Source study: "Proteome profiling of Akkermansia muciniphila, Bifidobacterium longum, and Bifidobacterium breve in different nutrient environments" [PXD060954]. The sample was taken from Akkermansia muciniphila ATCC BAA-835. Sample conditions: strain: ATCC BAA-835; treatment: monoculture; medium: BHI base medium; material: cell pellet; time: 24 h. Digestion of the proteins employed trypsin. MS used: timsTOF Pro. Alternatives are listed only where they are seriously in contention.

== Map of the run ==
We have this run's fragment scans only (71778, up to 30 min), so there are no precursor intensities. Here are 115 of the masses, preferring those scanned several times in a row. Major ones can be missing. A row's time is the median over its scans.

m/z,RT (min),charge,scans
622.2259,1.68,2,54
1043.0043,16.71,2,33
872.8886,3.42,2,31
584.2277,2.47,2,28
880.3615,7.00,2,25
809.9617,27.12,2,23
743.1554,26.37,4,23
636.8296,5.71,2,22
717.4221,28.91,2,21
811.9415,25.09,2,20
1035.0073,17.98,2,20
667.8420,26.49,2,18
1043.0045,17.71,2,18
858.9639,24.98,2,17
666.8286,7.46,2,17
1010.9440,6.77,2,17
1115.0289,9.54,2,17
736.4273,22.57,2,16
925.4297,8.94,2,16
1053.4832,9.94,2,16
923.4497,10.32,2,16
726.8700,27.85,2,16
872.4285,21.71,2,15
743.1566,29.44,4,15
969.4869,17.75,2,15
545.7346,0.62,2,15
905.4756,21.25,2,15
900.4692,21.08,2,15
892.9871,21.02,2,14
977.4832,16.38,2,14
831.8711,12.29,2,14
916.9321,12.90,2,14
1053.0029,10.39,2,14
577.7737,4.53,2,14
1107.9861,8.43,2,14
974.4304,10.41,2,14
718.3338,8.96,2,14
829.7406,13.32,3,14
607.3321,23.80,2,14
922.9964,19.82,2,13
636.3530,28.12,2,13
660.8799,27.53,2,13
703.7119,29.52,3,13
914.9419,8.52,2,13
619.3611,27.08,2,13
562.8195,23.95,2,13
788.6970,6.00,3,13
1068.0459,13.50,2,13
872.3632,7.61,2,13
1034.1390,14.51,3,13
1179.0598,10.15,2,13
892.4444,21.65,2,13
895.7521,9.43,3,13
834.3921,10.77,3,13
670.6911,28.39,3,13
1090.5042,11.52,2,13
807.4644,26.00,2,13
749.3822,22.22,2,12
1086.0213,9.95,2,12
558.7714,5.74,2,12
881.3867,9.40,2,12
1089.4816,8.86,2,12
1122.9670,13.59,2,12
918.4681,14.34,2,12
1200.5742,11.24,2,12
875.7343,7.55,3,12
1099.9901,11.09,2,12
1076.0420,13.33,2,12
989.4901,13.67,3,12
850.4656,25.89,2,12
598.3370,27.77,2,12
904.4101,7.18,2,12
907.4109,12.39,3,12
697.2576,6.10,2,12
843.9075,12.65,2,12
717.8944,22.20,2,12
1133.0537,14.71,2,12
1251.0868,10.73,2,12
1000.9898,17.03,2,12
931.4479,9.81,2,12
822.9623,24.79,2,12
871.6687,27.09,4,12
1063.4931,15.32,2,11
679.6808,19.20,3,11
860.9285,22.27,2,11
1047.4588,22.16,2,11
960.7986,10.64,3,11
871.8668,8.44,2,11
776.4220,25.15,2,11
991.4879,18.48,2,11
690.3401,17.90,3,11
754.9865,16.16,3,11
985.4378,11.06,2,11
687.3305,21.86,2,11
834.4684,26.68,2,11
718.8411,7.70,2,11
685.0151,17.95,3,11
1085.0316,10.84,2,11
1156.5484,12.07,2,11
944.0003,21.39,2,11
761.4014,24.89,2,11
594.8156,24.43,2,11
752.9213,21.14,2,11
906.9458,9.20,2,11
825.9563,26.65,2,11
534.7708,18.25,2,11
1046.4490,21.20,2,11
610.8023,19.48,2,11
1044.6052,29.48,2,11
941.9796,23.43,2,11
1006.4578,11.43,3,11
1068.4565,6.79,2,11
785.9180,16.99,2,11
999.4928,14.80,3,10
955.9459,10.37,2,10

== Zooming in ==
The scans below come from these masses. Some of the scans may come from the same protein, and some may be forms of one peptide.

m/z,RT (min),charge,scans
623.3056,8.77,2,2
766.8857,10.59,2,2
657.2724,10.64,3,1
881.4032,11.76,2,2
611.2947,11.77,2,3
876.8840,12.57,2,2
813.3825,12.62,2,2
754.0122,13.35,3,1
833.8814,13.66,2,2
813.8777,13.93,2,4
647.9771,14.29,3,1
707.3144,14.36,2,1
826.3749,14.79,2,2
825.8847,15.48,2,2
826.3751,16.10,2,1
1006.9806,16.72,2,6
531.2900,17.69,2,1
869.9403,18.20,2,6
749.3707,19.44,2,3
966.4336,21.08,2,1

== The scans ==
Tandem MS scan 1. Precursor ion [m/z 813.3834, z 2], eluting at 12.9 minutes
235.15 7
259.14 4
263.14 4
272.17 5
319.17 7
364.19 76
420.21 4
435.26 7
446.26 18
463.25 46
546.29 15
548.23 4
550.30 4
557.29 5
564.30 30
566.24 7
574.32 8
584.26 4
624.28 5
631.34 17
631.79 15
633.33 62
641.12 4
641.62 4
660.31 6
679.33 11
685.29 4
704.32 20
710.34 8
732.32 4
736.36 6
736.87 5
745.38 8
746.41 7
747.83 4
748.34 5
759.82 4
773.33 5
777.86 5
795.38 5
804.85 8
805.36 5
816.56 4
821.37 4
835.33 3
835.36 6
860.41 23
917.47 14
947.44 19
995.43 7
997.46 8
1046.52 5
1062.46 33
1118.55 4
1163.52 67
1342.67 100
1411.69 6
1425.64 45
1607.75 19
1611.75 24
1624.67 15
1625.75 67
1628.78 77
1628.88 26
ID: SLYVTDSDNGQGLEK
Match probability: 99%
Also possible: none found
From: Ig protease IdeS domain-containing protein (Amuc_0646, B2UPK6)
Annotation:
* 446.26 = y4
* 574.32 = y5
* 631.34 = y6
* 745.38 = y7
* 860.41 = y8
* 947.44 = y9
* 1062.46 = y10
* 1163.52 = y11
* 631.79 = y12++
* 1425.64 = y13
* 364.19 = b3
* 463.25 = b4
* 564.30 = b5
* 679.33 = b6
* 995.43 = b9
* 557.29 = y5-NH3
* 704.32 = y13-H2O++
* 546.29 = b5-H2O
* 435.26 = a4
* 235.15 = internal YV-CO
* 263.14 = internal YV

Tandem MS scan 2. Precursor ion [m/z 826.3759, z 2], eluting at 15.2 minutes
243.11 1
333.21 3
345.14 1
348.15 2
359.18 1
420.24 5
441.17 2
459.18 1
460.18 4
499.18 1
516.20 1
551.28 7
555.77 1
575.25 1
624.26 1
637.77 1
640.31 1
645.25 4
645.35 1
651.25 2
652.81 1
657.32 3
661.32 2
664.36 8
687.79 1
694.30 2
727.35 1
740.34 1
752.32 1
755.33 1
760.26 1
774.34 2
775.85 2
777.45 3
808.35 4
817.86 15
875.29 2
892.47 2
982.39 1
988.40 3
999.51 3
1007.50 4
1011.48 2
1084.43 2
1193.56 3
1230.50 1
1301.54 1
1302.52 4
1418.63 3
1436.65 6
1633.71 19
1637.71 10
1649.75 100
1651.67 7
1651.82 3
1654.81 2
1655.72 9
ID: NTDQGEN[Deamidated]DIIMSVSK
Match probability: 75%
Also possible: NTDQGEN[Deamidated]DLIMSVSK, probability 25%
From: exo-alpha-sialidase (Amuc_0625, B2UPI5)
Annotation (best match):
* 333.21 = y3
* 420.24 = y4
* 551.28 = y5
* 664.36 = y6
* 777.45 = y7
* 892.47 = y8
* 1007.50 = y9
* 1193.56 = y11
* 661.32 = y12++
* 1436.65 = y13
* 459.18 = b4
* 516.20 = b5
* 645.25 = b6
* 760.26 = b7
* 875.29 = b8
* 988.40 = b9
* 1418.63 = b13
* 652.81 = y12-NH3++
* 441.17 = b4-H2O
* 499.18 = b5-NH3
* 1084.43 = b10-NH3
* 1301.54 = b12-H2O
* 1302.52 = b12-NH3
* 817.86 = parent-NH3++

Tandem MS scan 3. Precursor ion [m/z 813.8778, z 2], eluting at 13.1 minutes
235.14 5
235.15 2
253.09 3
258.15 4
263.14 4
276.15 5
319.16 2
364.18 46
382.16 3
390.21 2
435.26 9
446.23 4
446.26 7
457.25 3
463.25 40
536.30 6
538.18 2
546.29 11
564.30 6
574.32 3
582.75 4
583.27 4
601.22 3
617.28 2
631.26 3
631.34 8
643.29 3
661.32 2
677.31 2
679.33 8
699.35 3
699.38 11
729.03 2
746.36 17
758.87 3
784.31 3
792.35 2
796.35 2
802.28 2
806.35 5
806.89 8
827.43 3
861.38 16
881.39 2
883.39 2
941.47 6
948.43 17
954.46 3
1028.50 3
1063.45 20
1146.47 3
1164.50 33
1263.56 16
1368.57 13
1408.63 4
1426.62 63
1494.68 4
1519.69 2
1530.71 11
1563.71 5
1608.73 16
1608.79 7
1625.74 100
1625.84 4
Against scan 1, the neutral mass is about 0.99 Da heavier. Shared peaks include that scan's b3, b4, b5, b6, y4, y5 and y6. Shifted by that mass: scan 1's y7 to 746.36, y8 to 861.38, y9 to 948.43, y10 to 1063.45, y11 to 1164.50.
ID: SLYVTDSDN[Deamidated]GQGLEK
Match probability: 99%
Also possible: none found
From: Ig protease IdeS domain-containing protein (Amuc_0646, B2UPK6)
Annotation:
* 276.15 = y2
* 446.26 = y4
* 574.32 = y5
* 631.34 = y6
* 746.36 = y7
* 861.38 = y8
* 948.43 = y9
* 1063.45 = y10
* 1164.50 = y11
* 582.75 = y11++
* 1263.56 = y12
* 1426.62 = y13
* 364.18 = b3
* 463.25 = b4
* 564.30 = b5
* 679.33 = b6
* 881.39 = b8
* 258.15 = y2-H2O
* 1408.63 = y13-H2O
* 546.29 = b5-H2O
* 661.32 = b6-H2O
* 435.26 = a4
* 536.30 = a5
* 235.14 = internal YV-CO
* 263.14 = internal YV

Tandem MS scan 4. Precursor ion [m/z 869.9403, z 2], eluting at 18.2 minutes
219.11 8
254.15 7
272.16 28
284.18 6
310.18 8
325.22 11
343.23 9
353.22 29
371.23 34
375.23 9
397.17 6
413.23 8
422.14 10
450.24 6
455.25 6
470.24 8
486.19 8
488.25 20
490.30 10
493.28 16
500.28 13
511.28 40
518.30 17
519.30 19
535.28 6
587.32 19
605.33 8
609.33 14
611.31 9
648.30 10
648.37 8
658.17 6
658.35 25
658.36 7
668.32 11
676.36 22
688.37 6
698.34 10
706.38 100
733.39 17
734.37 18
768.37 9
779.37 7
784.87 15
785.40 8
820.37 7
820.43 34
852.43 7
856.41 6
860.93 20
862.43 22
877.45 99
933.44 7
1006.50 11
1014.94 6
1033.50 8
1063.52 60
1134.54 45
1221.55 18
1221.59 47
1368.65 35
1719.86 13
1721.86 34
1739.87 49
ID: AVTVFSAGEGNPYASIR
Match probability: 99%
Also possible: none found
From: exo-alpha-sialidase (Amuc_0625, B2UPI5)
Annotation:
* 375.23 = y3
* 609.33 = y5
* 706.38 = y6
* 820.43 = y7
* 877.45 = y8
* 1006.50 = y9
* 1063.52 = y10
* 1134.54 = y11
* 1221.59 = y12
* 611.31 = y12++
* 1368.65 = y13
* 734.37 = y14++
* 272.16 = b3
* 371.23 = b4
* 518.30 = b5
* 605.33 = b6
* 676.36 = b7
* 733.39 = b8
* 862.43 = b9
* 1033.50 = b11
* 688.37 = y6-H2O
* 254.15 = b3-H2O
* 353.22 = b4-H2O
* 500.28 = b5-H2O
* 587.32 = b6-H2O
* 658.35 = b7-H2O
* 343.23 = a4
* 648.37 = a7
* 860.93 = parent-H2O++

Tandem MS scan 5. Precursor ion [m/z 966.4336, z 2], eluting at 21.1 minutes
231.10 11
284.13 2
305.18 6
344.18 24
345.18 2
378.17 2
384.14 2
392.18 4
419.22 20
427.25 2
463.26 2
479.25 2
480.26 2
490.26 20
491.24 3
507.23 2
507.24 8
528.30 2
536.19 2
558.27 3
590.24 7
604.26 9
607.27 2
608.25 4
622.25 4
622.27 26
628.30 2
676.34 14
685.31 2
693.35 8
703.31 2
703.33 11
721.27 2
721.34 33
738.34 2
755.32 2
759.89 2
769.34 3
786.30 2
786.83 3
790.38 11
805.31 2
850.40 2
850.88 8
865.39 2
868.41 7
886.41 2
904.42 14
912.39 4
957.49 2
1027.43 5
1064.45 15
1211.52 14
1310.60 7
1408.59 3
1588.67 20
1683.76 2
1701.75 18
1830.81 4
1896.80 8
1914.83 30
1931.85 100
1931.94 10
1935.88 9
ID: TEIYDVFC[Carbamidomethyl]NNWANTGK
Match probability: 99%
Also possible: none found
From: Ig protease IdeS domain-containing protein (Amuc_0646, B2UPK6)
Annotation:
* 305.18 = y3
* 419.22 = y4
* 490.26 = y5
* 676.34 = y6
* 790.38 = y7
* 904.42 = y8
* 1064.45 = y9
* 1211.52 = y10
* 1310.60 = y11
* 1588.67 = y13
* 1701.75 = y14
* 1830.81 = y15
* 231.10 = b2
* 344.18 = b3
* 507.24 = b4
* 622.27 = b5
* 721.34 = b6
* 868.41 = b7
* 886.41 = y8-H2O
* 1408.59 = y12-NH3
* 1683.76 = y14-H2O
* 604.26 = b5-H2O
* 703.33 = b6-H2O
* 850.40 = b7-H2O
* 479.25 = a4
* 693.35 = a6
* 1931.85 = parent
* 392.18 = internal IYD
* 536.19 = internal FC[Carbamidomethyl]NN

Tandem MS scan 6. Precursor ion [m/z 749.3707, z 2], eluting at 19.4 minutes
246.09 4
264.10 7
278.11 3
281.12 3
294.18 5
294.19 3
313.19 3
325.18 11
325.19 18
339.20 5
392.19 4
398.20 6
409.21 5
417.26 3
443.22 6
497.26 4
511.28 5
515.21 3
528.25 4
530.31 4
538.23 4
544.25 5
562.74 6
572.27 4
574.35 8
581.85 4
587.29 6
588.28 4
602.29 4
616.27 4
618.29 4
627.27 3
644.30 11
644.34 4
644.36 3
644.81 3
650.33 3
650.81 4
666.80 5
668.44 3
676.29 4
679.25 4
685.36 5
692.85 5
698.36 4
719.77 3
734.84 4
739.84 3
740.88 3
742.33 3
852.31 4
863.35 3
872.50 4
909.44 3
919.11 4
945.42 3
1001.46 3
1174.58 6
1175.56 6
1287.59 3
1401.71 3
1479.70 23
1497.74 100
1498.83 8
ID: PLNPNNYLYDFK
Match probability: 99%
Also possible: none found
From: Ig protease IdeS domain-containing protein (Amuc_0646, B2UPK6)
Annotation:
* 294.18 = y2
* 409.21 = y3
* 572.27 = y4
* 685.36 = y5
* 587.29 = y9++
* 1287.59 = y10
* 644.30 = y10++
* 325.19 = b3
* 650.33 = b6
* 945.42 = y7-NH3
* 909.44 = b8-NH3
* 1497.74 = parent

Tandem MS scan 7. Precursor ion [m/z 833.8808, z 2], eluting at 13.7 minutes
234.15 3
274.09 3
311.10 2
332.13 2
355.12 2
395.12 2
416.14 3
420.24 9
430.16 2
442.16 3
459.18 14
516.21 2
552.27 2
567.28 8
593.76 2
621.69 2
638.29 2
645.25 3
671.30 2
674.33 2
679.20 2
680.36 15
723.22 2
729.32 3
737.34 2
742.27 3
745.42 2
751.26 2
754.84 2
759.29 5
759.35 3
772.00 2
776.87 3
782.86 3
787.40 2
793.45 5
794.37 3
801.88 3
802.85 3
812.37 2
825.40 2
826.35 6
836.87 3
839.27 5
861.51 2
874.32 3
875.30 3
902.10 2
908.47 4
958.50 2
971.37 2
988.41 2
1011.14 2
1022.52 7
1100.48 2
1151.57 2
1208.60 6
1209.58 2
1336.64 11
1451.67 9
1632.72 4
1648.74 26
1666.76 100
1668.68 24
ID: NTDQGENDIIM[Oxidation]SVSK
Match probability: 60%
Also possible: NTDQGENDLIM[Oxidation]SVSK, probability 35%
From: exo-alpha-sialidase (Amuc_0625, B2UPI5)
Annotation (best match):
* 234.15 = y2
* 420.24 = y4
* 567.28 = y5
* 680.36 = y6
* 793.45 = y7
* 908.47 = y8
* 1022.52 = y9
* 1151.57 = y10
* 1208.60 = y11
* 1336.64 = y12
* 1451.67 = y13
* 459.18 = b4
* 516.21 = b5
* 645.25 = b6
* 759.29 = b7
* 874.32 = b8
* 1100.48 = b10
* 442.16 = b4-NH3
* 742.27 = b7-NH3
* 801.88 = parent-CH4SO++
* 1666.76 = parent
* 416.14 = internal GEND
* 430.16 = internal DQGE

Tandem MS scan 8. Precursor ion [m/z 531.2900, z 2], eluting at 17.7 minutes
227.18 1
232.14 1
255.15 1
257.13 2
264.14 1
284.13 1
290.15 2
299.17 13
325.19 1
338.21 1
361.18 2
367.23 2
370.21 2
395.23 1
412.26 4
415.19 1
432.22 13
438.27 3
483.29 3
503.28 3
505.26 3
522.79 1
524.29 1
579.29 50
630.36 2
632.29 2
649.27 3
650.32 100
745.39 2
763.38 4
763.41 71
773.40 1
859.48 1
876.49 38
ID: GQLLAFAEGR
Match probability: 99%
Also possible: none found
From: exo-alpha-sialidase (Amuc_0625, B2UPI5)
Annotation:
* 232.14 = y2
* 361.18 = y3
* 432.22 = y4
* 579.29 = y5
* 290.15 = y5++
* 650.32 = y6
* 763.41 = y7
* 876.49 = y8
* 299.17 = b3
* 412.26 = b4
* 483.29 = b5
* 630.36 = b6
* 415.19 = y4-NH3
* 745.39 = y7-H2O
* 395.23 = b4-NH3
* 522.79 = parent-NH3++

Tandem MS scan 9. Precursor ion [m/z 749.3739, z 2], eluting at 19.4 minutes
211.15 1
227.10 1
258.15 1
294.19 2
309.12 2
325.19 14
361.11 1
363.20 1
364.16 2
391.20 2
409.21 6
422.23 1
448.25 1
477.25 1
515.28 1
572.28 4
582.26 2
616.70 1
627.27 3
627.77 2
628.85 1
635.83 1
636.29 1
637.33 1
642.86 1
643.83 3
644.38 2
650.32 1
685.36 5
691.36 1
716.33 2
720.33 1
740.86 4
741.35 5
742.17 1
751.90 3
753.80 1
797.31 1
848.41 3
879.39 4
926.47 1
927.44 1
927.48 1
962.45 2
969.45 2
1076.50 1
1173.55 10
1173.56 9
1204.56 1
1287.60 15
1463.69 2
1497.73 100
The same precursor as scan 6 and at about the same time. Shared peaks include scan 6's b3, b6, y2, y3, y4, y5 and y10.
ID: PLNPNNYLYDFK
Match probability: 99%
Also possible: none found
From: Ig protease IdeS domain-containing protein (Amuc_0646, B2UPK6)
Annotation:
* 294.19 = y2
* 409.21 = y3
* 572.28 = y4
* 685.36 = y5
* 848.41 = y6
* 962.45 = y7
* 1076.50 = y8
* 1173.56 = y9
* 1287.60 = y10
* 211.15 = b2
* 325.19 = b3
* 422.23 = b4
* 650.32 = b6
* 926.47 = b8
* 1204.56 = b10
* 391.20 = y3-H2O
* 740.86 = parent-NH3++
* 1497.73 = parent
* 741.35 = parent-NH3++ iso1

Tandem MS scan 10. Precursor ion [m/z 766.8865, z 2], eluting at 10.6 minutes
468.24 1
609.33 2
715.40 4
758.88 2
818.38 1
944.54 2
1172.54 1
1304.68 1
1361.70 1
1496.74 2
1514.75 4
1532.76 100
ID: NGGSSWTKPQEITK
Match probability: 90%
Also possible: none found
From: exo-alpha-sialidase (Amuc_0625, B2UPI5)
Annotation:
* 715.40 = y6
* 944.54 = y8
* 609.33 = y10++
* 1304.68 = y11
* 1361.70 = y12
* 818.38 = b8
* 1172.54 = b11
* 1532.76 = parent

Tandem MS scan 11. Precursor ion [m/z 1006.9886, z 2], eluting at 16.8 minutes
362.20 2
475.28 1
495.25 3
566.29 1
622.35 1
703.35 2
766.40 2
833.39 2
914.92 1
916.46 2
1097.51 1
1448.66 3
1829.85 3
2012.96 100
ID: AIYFAHNVSEDSGFINTK
Match probability: 90%
Also possible: none found
From: Ig protease IdeS domain-containing protein (Amuc_0646, B2UPK6)
Annotation:
* 362.20 = y3
* 475.28 = y4
* 622.35 = y5
* 766.40 = y7
* 1097.51 = y10
* 833.39 = y15++
* 914.92 = y16++
* 495.25 = b4
* 566.29 = b5
* 703.35 = b6
* 916.46 = b8
* 2012.96 = parent

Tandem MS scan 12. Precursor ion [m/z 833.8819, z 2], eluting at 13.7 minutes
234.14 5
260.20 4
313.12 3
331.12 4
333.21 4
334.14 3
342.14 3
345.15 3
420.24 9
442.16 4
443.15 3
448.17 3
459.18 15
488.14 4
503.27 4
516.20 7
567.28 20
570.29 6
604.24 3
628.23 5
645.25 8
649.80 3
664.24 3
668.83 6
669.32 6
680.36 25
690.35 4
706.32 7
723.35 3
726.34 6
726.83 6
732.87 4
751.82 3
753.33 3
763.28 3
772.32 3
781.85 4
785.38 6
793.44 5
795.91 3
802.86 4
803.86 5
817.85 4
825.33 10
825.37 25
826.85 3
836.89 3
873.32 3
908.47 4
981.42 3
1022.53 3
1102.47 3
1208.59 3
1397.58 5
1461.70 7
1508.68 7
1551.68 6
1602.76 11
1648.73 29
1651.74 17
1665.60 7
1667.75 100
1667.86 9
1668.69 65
ID: NTDQGENDIIM[Oxidation]SVSK
Match probability: 60%
Also possible: NTDQGENDLIM[Oxidation]SVSK, probability 35%
From: exo-alpha-sialidase (Amuc_0625, B2UPI5)
Annotation (best match):
* 234.14 = y2
* 333.21 = y3
* 420.24 = y4
* 567.28 = y5
* 680.36 = y6
* 793.44 = y7
* 908.47 = y8
* 1208.59 = y11
* 668.83 = y12++
* 726.34 = y13++
* 331.12 = b3
* 459.18 = b4
* 516.20 = b5
* 645.25 = b6
* 313.12 = b3-H2O
* 628.23 = b6-NH3
* 825.37 = parent-NH3++
* 334.14 = internal M[Oxidation]SV

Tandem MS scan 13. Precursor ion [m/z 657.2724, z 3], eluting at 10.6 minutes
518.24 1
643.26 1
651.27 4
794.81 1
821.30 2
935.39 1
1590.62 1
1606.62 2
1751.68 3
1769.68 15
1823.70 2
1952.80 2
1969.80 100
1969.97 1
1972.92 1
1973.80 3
ID: none found

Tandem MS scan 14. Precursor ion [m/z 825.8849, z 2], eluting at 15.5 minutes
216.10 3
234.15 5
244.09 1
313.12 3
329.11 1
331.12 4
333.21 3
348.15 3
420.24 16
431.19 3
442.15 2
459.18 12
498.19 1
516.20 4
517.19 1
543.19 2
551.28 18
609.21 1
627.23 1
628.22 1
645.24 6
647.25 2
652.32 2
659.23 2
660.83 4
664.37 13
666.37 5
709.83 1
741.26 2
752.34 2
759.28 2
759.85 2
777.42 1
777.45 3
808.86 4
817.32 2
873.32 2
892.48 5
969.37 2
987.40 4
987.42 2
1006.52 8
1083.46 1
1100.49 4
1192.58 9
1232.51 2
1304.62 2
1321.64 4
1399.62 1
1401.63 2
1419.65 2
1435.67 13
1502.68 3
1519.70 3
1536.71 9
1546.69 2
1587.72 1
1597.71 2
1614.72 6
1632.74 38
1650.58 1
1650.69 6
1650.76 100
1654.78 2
ID: NTDQGENDIIMSVSK
Match probability: 60%
Also possible: NTDQGENDLIMSVSK, probability 35%
From: exo-alpha-sialidase (Amuc_0625, B2UPI5)
Annotation (best match):
* 234.15 = y2
* 333.21 = y3
* 420.24 = y4
* 551.28 = y5
* 664.37 = y6
* 777.45 = y7
* 892.48 = y8
* 1006.52 = y9
* 1192.58 = y11
* 660.83 = y12++
* 1435.67 = y13
* 1536.71 = y14
* 216.10 = b2
* 331.12 = b3
* 459.18 = b4
* 516.20 = b5
* 645.24 = b6
* 759.28 = b7
* 987.40 = b9
* 1100.49 = b10
* 652.32 = y12-NH3++
* 709.83 = y13-NH3++
* 1519.70 = y14-NH3
* 759.85 = y14-H2O++
* 313.12 = b3-H2O
* 442.15 = b4-NH3
* 498.19 = b5-H2O
* 627.23 = b6-H2O
* 628.22 = b6-NH3
* 1083.46 = b10-NH3
* 1399.62 = b13-H2O
* 431.19 = a4
* 1650.76 = parent
* 244.09 = internal DQ

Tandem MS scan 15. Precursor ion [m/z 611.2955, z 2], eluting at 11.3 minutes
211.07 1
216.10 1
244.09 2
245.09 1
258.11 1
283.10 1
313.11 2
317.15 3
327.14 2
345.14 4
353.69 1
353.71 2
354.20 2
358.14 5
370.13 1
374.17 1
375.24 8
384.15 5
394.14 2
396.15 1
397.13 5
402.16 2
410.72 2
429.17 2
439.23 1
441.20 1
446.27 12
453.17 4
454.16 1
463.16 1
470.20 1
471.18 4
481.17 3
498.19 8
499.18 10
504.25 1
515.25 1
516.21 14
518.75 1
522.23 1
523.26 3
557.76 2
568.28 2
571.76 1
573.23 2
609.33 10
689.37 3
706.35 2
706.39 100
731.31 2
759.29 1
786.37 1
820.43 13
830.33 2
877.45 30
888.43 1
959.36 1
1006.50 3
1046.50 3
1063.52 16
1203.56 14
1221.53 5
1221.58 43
Relative to scan 4, the neutral mass is about 517.29 Da lighter. Shared peaks include that scan's y3, y5, y6, y7, y8, y9 and y10. Shifted by that mass: scan 4's b9 to 345.14 (b4 here), b11 to 516.21 (b6 here).
ID: SAGEGNPYASIR
Match probability: 99%
Also possible: none found
From: exo-alpha-sialidase (Amuc_0625, B2UPI5)
Annotation:
* 375.24 = y3
* 446.27 = y4
* 609.33 = y5
* 706.39 = y6
* 353.69 = y6++
* 820.43 = y7
* 410.72 = y7++
* 877.45 = y8
* 439.23 = y8++
* 1006.50 = y9
* 1063.52 = y10
* 345.14 = b4
* 402.16 = b5
* 516.21 = b6
* 689.37 = y6-NH3
* 1046.50 = y10-NH3
* 523.26 = y10-H2O++
* 384.15 = b5-H2O
* 498.19 = b6-H2O
* 499.18 = b6-NH3
* 759.29 = b8-NH3
* 830.33 = b9-NH3
* 317.15 = a4
* 1221.58 = parent
* 258.11 = internal AGE
* 358.14 = internal GEGN

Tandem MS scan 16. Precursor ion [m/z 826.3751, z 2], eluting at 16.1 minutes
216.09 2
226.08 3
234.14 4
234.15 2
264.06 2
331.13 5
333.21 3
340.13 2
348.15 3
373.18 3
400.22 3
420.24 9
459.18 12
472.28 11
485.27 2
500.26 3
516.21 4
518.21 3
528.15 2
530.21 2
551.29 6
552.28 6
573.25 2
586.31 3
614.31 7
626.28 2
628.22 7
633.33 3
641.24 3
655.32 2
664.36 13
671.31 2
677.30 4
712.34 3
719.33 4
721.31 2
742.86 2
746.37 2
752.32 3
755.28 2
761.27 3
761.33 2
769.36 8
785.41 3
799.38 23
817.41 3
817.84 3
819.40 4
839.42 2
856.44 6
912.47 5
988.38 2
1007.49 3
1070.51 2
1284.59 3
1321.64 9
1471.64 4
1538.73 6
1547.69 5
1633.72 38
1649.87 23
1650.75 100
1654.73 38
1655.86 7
ID: NTDQGEN[Deamidated]DIIMSVSK
Match probability: 70%
Also possible: NTDQGEN[Deamidated]DLIMSVSK, probability 25%
From: exo-alpha-sialidase (Amuc_0625, B2UPI5)
Annotation (best match):
* 234.14 = y2
* 420.24 = y4
* 551.29 = y5
* 664.36 = y6
* 1007.49 = y9
* 1321.64 = y12
* 769.36 = y14++
* 216.09 = b2
* 331.13 = b3
* 459.18 = b4
* 516.21 = b5
* 988.38 = b9
* 628.22 = b6-NH3

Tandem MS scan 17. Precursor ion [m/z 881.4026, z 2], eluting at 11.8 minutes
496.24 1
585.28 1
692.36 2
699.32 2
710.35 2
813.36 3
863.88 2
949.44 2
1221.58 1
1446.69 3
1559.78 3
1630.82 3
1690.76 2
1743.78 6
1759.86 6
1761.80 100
ID: AHGATFNNPC[Carbamidomethyl]PVYDAK
Match probability: 90%
Also possible: none found
From: exo-alpha-sialidase (Amuc_0625, B2UPI5)
Annotation:
* 496.24 = y4
* 692.36 = y6
* 949.44 = y8
* 1690.76 = y15
* 585.28 = b6
* 699.32 = b7
* 813.36 = b8
* 1761.80 = parent

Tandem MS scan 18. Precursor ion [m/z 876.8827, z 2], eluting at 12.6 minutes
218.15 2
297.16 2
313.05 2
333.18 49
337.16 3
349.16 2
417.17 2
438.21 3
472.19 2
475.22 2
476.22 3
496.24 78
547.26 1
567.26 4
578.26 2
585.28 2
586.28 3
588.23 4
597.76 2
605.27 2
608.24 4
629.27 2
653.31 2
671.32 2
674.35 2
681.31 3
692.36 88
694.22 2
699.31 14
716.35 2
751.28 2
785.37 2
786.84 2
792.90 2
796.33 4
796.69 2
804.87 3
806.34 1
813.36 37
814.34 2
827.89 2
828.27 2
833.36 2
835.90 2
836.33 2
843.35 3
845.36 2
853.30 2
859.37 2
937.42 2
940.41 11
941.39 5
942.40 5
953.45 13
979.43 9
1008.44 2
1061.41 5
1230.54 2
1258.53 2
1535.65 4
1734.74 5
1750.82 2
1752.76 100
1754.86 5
Relative to scan 17, the neutral mass is about 9.04 Da lighter. Shared peaks include that scan's b6, b7, b8, y4 and y6. Shifted by that mass: that scan's y8 to 940.41.
ID: AHGATFNNPC[Trioxidation]PVYDAK
Match probability: 90%
Also possible: none found
From: exo-alpha-sialidase (Amuc_0625, B2UPI5)
Annotation:
* 218.15 = y2
* 333.18 = y3
* 496.24 = y4
* 692.36 = y6
* 843.35 = y7
* 940.41 = y8
* 337.16 = b4
* 438.21 = b5
* 585.28 = b6
* 699.31 = b7
* 813.36 = b8
* 1061.41 = b10
* 629.27 = b12++
* 1535.65 = b14
* 674.35 = y6-H2O
* 567.26 = b6-H2O
* 681.31 = b7-H2O
* 796.33 = b8-NH3
* 671.32 = a7
* 785.37 = a8
* 1752.76 = parent
* 608.24 = internal PC[Trioxidation]PVY

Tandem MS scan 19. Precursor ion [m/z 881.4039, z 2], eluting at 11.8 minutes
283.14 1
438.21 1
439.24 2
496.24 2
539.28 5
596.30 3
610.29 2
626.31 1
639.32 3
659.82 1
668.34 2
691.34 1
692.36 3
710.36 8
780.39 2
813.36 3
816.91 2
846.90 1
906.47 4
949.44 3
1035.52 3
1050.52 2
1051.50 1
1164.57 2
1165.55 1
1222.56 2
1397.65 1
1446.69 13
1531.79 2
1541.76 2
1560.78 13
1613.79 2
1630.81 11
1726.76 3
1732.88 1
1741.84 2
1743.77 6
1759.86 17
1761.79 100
Same precursor as scan 17 and at about the same time. Shared peaks include that scan's b8, y4, y6 and y8.
ID: AHGATFNNPC[Carbamidomethyl]PVYDAK
Match probability: 90%
Also possible: none found
From: exo-alpha-sialidase (Amuc_0625, B2UPI5)
Annotation:
* 496.24 = y4
* 692.36 = y6
* 949.44 = y8
* 438.21 = b5
* 813.36 = b8
* 1761.79 = parent

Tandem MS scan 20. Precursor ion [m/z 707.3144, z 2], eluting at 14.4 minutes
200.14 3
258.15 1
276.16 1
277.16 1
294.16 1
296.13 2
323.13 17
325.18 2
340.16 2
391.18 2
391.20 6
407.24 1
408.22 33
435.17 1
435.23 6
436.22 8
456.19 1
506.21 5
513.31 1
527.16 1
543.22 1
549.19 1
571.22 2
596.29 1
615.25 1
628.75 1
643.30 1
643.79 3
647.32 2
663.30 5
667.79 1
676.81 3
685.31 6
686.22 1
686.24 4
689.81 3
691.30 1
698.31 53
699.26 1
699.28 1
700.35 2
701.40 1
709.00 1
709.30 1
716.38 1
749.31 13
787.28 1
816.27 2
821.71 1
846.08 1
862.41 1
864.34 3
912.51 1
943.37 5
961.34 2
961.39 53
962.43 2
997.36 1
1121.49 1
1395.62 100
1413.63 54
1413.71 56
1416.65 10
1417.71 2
ID: QPNIPDGWDDEK
Match probability: 99%
Also possible: none found
From: exo-alpha-sialidase (Amuc_0625, B2UPI5)
Annotation:
* 276.16 = y2
* 391.18 = y3
* 506.21 = y4
* 749.31 = y6
* 864.34 = y7
* 961.39 = y8
* 643.30 = y11++
* 340.16 = b3
* 258.15 = y2-H2O
* 943.37 = y8-H2O
* 323.13 = b3-NH3
* 435.23 = b4-H2O
* 436.22 = b4-NH3
* 647.32 = b6-H2O
* 698.31 = parent-H2O++
* 1413.63 = parent
* 325.18 = internal PNI
* 456.19 = internal PDGW
* 571.22 = internal PDGWD
* 686.24 = internal PDGWDD

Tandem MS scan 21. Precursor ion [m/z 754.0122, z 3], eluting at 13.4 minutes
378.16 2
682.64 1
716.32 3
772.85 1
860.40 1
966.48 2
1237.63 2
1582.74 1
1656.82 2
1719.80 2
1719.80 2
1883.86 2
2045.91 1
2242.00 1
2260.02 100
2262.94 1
ID: DVYYHETDGTLHLGSENGPR
Match probability: 90%
Also possible: none found
From: Ig protease IdeS domain-containing protein (Amuc_0646, B2UPK6)
Annotation:
* 716.32 = y7
* 966.48 = y9
* 1237.63 = y12
* 1582.74 = y15
* 1719.80 = y16
* 860.40 = y16++
* 2045.91 = y18
* 682.64 = y18+++
* 378.16 = b3
* 772.85 = b13++
* 2260.02 = parent

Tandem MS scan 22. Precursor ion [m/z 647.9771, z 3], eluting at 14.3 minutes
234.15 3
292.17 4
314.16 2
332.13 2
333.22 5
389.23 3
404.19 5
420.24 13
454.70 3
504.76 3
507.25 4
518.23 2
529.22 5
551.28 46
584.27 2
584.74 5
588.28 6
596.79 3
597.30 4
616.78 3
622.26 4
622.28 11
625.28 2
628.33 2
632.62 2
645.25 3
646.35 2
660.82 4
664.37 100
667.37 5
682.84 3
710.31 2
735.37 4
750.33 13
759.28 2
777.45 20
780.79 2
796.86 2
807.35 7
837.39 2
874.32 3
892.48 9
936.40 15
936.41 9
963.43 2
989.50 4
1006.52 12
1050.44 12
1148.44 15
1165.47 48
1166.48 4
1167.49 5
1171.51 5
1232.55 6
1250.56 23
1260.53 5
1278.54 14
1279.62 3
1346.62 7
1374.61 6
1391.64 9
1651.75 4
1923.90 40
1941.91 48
ID: YKNTDQGENDIIMSVSK
Match probability: 60%
Also possible: YKNTDQGENDLIMSVSK, probability 35%
From: exo-alpha-sialidase (Amuc_0625, B2UPI5)
Annotation (best match):
* 234.15 = y2
* 333.22 = y3
* 420.24 = y4
* 551.28 = y5
* 664.37 = y6
* 777.45 = y7
* 389.23 = y7++
* 892.48 = y8
* 1006.52 = y9
* 596.79 = y11++
* 660.82 = y12++
* 292.17 = b2
* 507.25 = b4
* 622.28 = b5
* 750.33 = b6
* 807.35 = b7
* 404.19 = b7++
* 936.41 = b8
* 1050.44 = b9
* 1165.47 = b10
* 1278.54 = b11
* 1391.64 = b12
* 646.35 = y6-H2O
* 989.50 = y9-NH3
* 588.28 = y11-NH3++
* 1148.44 = b10-NH3
* 1260.53 = b11-H2O
* 1374.61 = b12-NH3
* 796.86 = b14-NH3++
* 1250.56 = a11
* 1941.91 = parent
* 1166.48 = b10 iso1
* 1167.49 = b10 iso2

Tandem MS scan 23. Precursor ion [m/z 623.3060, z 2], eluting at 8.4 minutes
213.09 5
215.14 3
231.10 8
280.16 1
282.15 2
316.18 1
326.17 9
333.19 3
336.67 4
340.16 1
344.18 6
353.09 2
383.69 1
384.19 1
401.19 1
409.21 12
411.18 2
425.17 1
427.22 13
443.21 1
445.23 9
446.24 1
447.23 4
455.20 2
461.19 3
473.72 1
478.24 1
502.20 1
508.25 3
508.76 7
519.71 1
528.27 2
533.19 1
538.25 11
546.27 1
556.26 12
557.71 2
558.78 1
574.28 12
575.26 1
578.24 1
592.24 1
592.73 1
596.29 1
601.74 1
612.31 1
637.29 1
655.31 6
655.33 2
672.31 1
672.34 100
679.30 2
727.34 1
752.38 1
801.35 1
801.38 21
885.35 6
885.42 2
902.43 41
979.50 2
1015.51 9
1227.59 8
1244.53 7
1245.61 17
ID: ETITEPQNTGR
Match probability: 99%
Also possible: none found
From: Ig protease IdeS domain-containing protein (Amuc_0646, B2UPK6)
Annotation:
* 333.19 = y3
* 447.23 = y4
* 672.34 = y6
* 336.67 = y6++
* 801.38 = y7
* 401.19 = y7++
* 902.43 = y8
* 1015.51 = y9
* 558.78 = y10++
* 344.18 = b3
* 445.23 = b4
* 655.31 = y6-NH3
* 443.21 = y8-NH3++
* 213.09 = b2-H2O
* 326.17 = b3-H2O
* 427.22 = b4-H2O
* 556.26 = b5-H2O
* 1245.61 = parent
* 340.16 = internal PQN

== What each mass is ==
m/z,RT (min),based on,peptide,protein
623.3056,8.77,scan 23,ETITEPQNTGR,Ig protease IdeS domain-containing protein (B2UPK6)
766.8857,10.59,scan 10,NGGSSWTKPQEITK,exo-alpha-sialidase (B2UPI5)
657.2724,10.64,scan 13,unassigned,-
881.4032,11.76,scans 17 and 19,AHGATFNNPC[Carbamidomethyl]PVYDAK,exo-alpha-sialidase (B2UPI5)
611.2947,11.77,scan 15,SAGEGNPYASIR,exo-alpha-sialidase (B2UPI5)
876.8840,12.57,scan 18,AHGATFNNPC[Trioxidation]PVYDAK,exo-alpha-sialidase (B2UPI5)
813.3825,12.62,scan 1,SLYVTDSDNGQGLEK,Ig protease IdeS domain-containing protein (B2UPK6)
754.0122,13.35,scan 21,DVYYHETDGTLHLGSENGPR,Ig protease IdeS domain-containing protein (B2UPK6)
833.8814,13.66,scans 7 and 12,NTDQGENDIIM[Oxidation]SVSK (I or L uncertain),exo-alpha-sialidase (B2UPI5)
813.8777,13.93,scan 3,SLYVTDSDN[Deamidated]GQGLEK,Ig protease IdeS domain-containing protein (B2UPK6)
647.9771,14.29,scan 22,YKNTDQGENDIIMSVSK (I or L uncertain),exo-alpha-sialidase (B2UPI5)
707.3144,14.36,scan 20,QPNIPDGWDDEK,exo-alpha-sialidase (B2UPI5)
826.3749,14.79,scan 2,NTDQGEN[Deamidated]DIIMSVSK (I or L uncertain),exo-alpha-sialidase (B2UPI5)
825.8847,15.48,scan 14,NTDQGENDIIMSVSK (I or L uncertain),exo-alpha-sialidase (B2UPI5)
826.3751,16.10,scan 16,NTDQGEN[Deamidated]DIIMSVSK (I or L uncertain),exo-alpha-sialidase (B2UPI5)
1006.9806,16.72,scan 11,AIYFAHNVSEDSGFINTK,Ig protease IdeS domain-containing protein (B2UPK6)
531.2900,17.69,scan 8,GQLLAFAEGR,exo-alpha-sialidase (B2UPI5)
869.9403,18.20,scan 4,AVTVFSAGEGNPYASIR,exo-alpha-sialidase (B2UPI5)
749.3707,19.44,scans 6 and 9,PLNPNNYLYDFK,Ig protease IdeS domain-containing protein (B2UPK6)
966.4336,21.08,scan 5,TEIYDVFC[Carbamidomethyl]NNWANTGK,Ig protease IdeS domain-containing protein (B2UPK6)

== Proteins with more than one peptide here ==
- Scans 1, 3, 5, 6, 9, 11, 21 and 23: 6 peptides of Ig protease IdeS domain-containing protein (Amuc_0646, B2UPK6). These scans cover residues 19-36, 79-94, 108-130, 211-225 and 227-246 of its 285 residues.
- Scans 2, 4, 7, 8, 10, 12, 14, 15, 16, 17, 18, 19, 20 and 22: 8 peptides of exo-alpha-sialidase (Amuc_0625, B2UPI5). These scans cover residues 50-66, 76-102, 117-132, 151-162 and 173-186 of its 419 residues.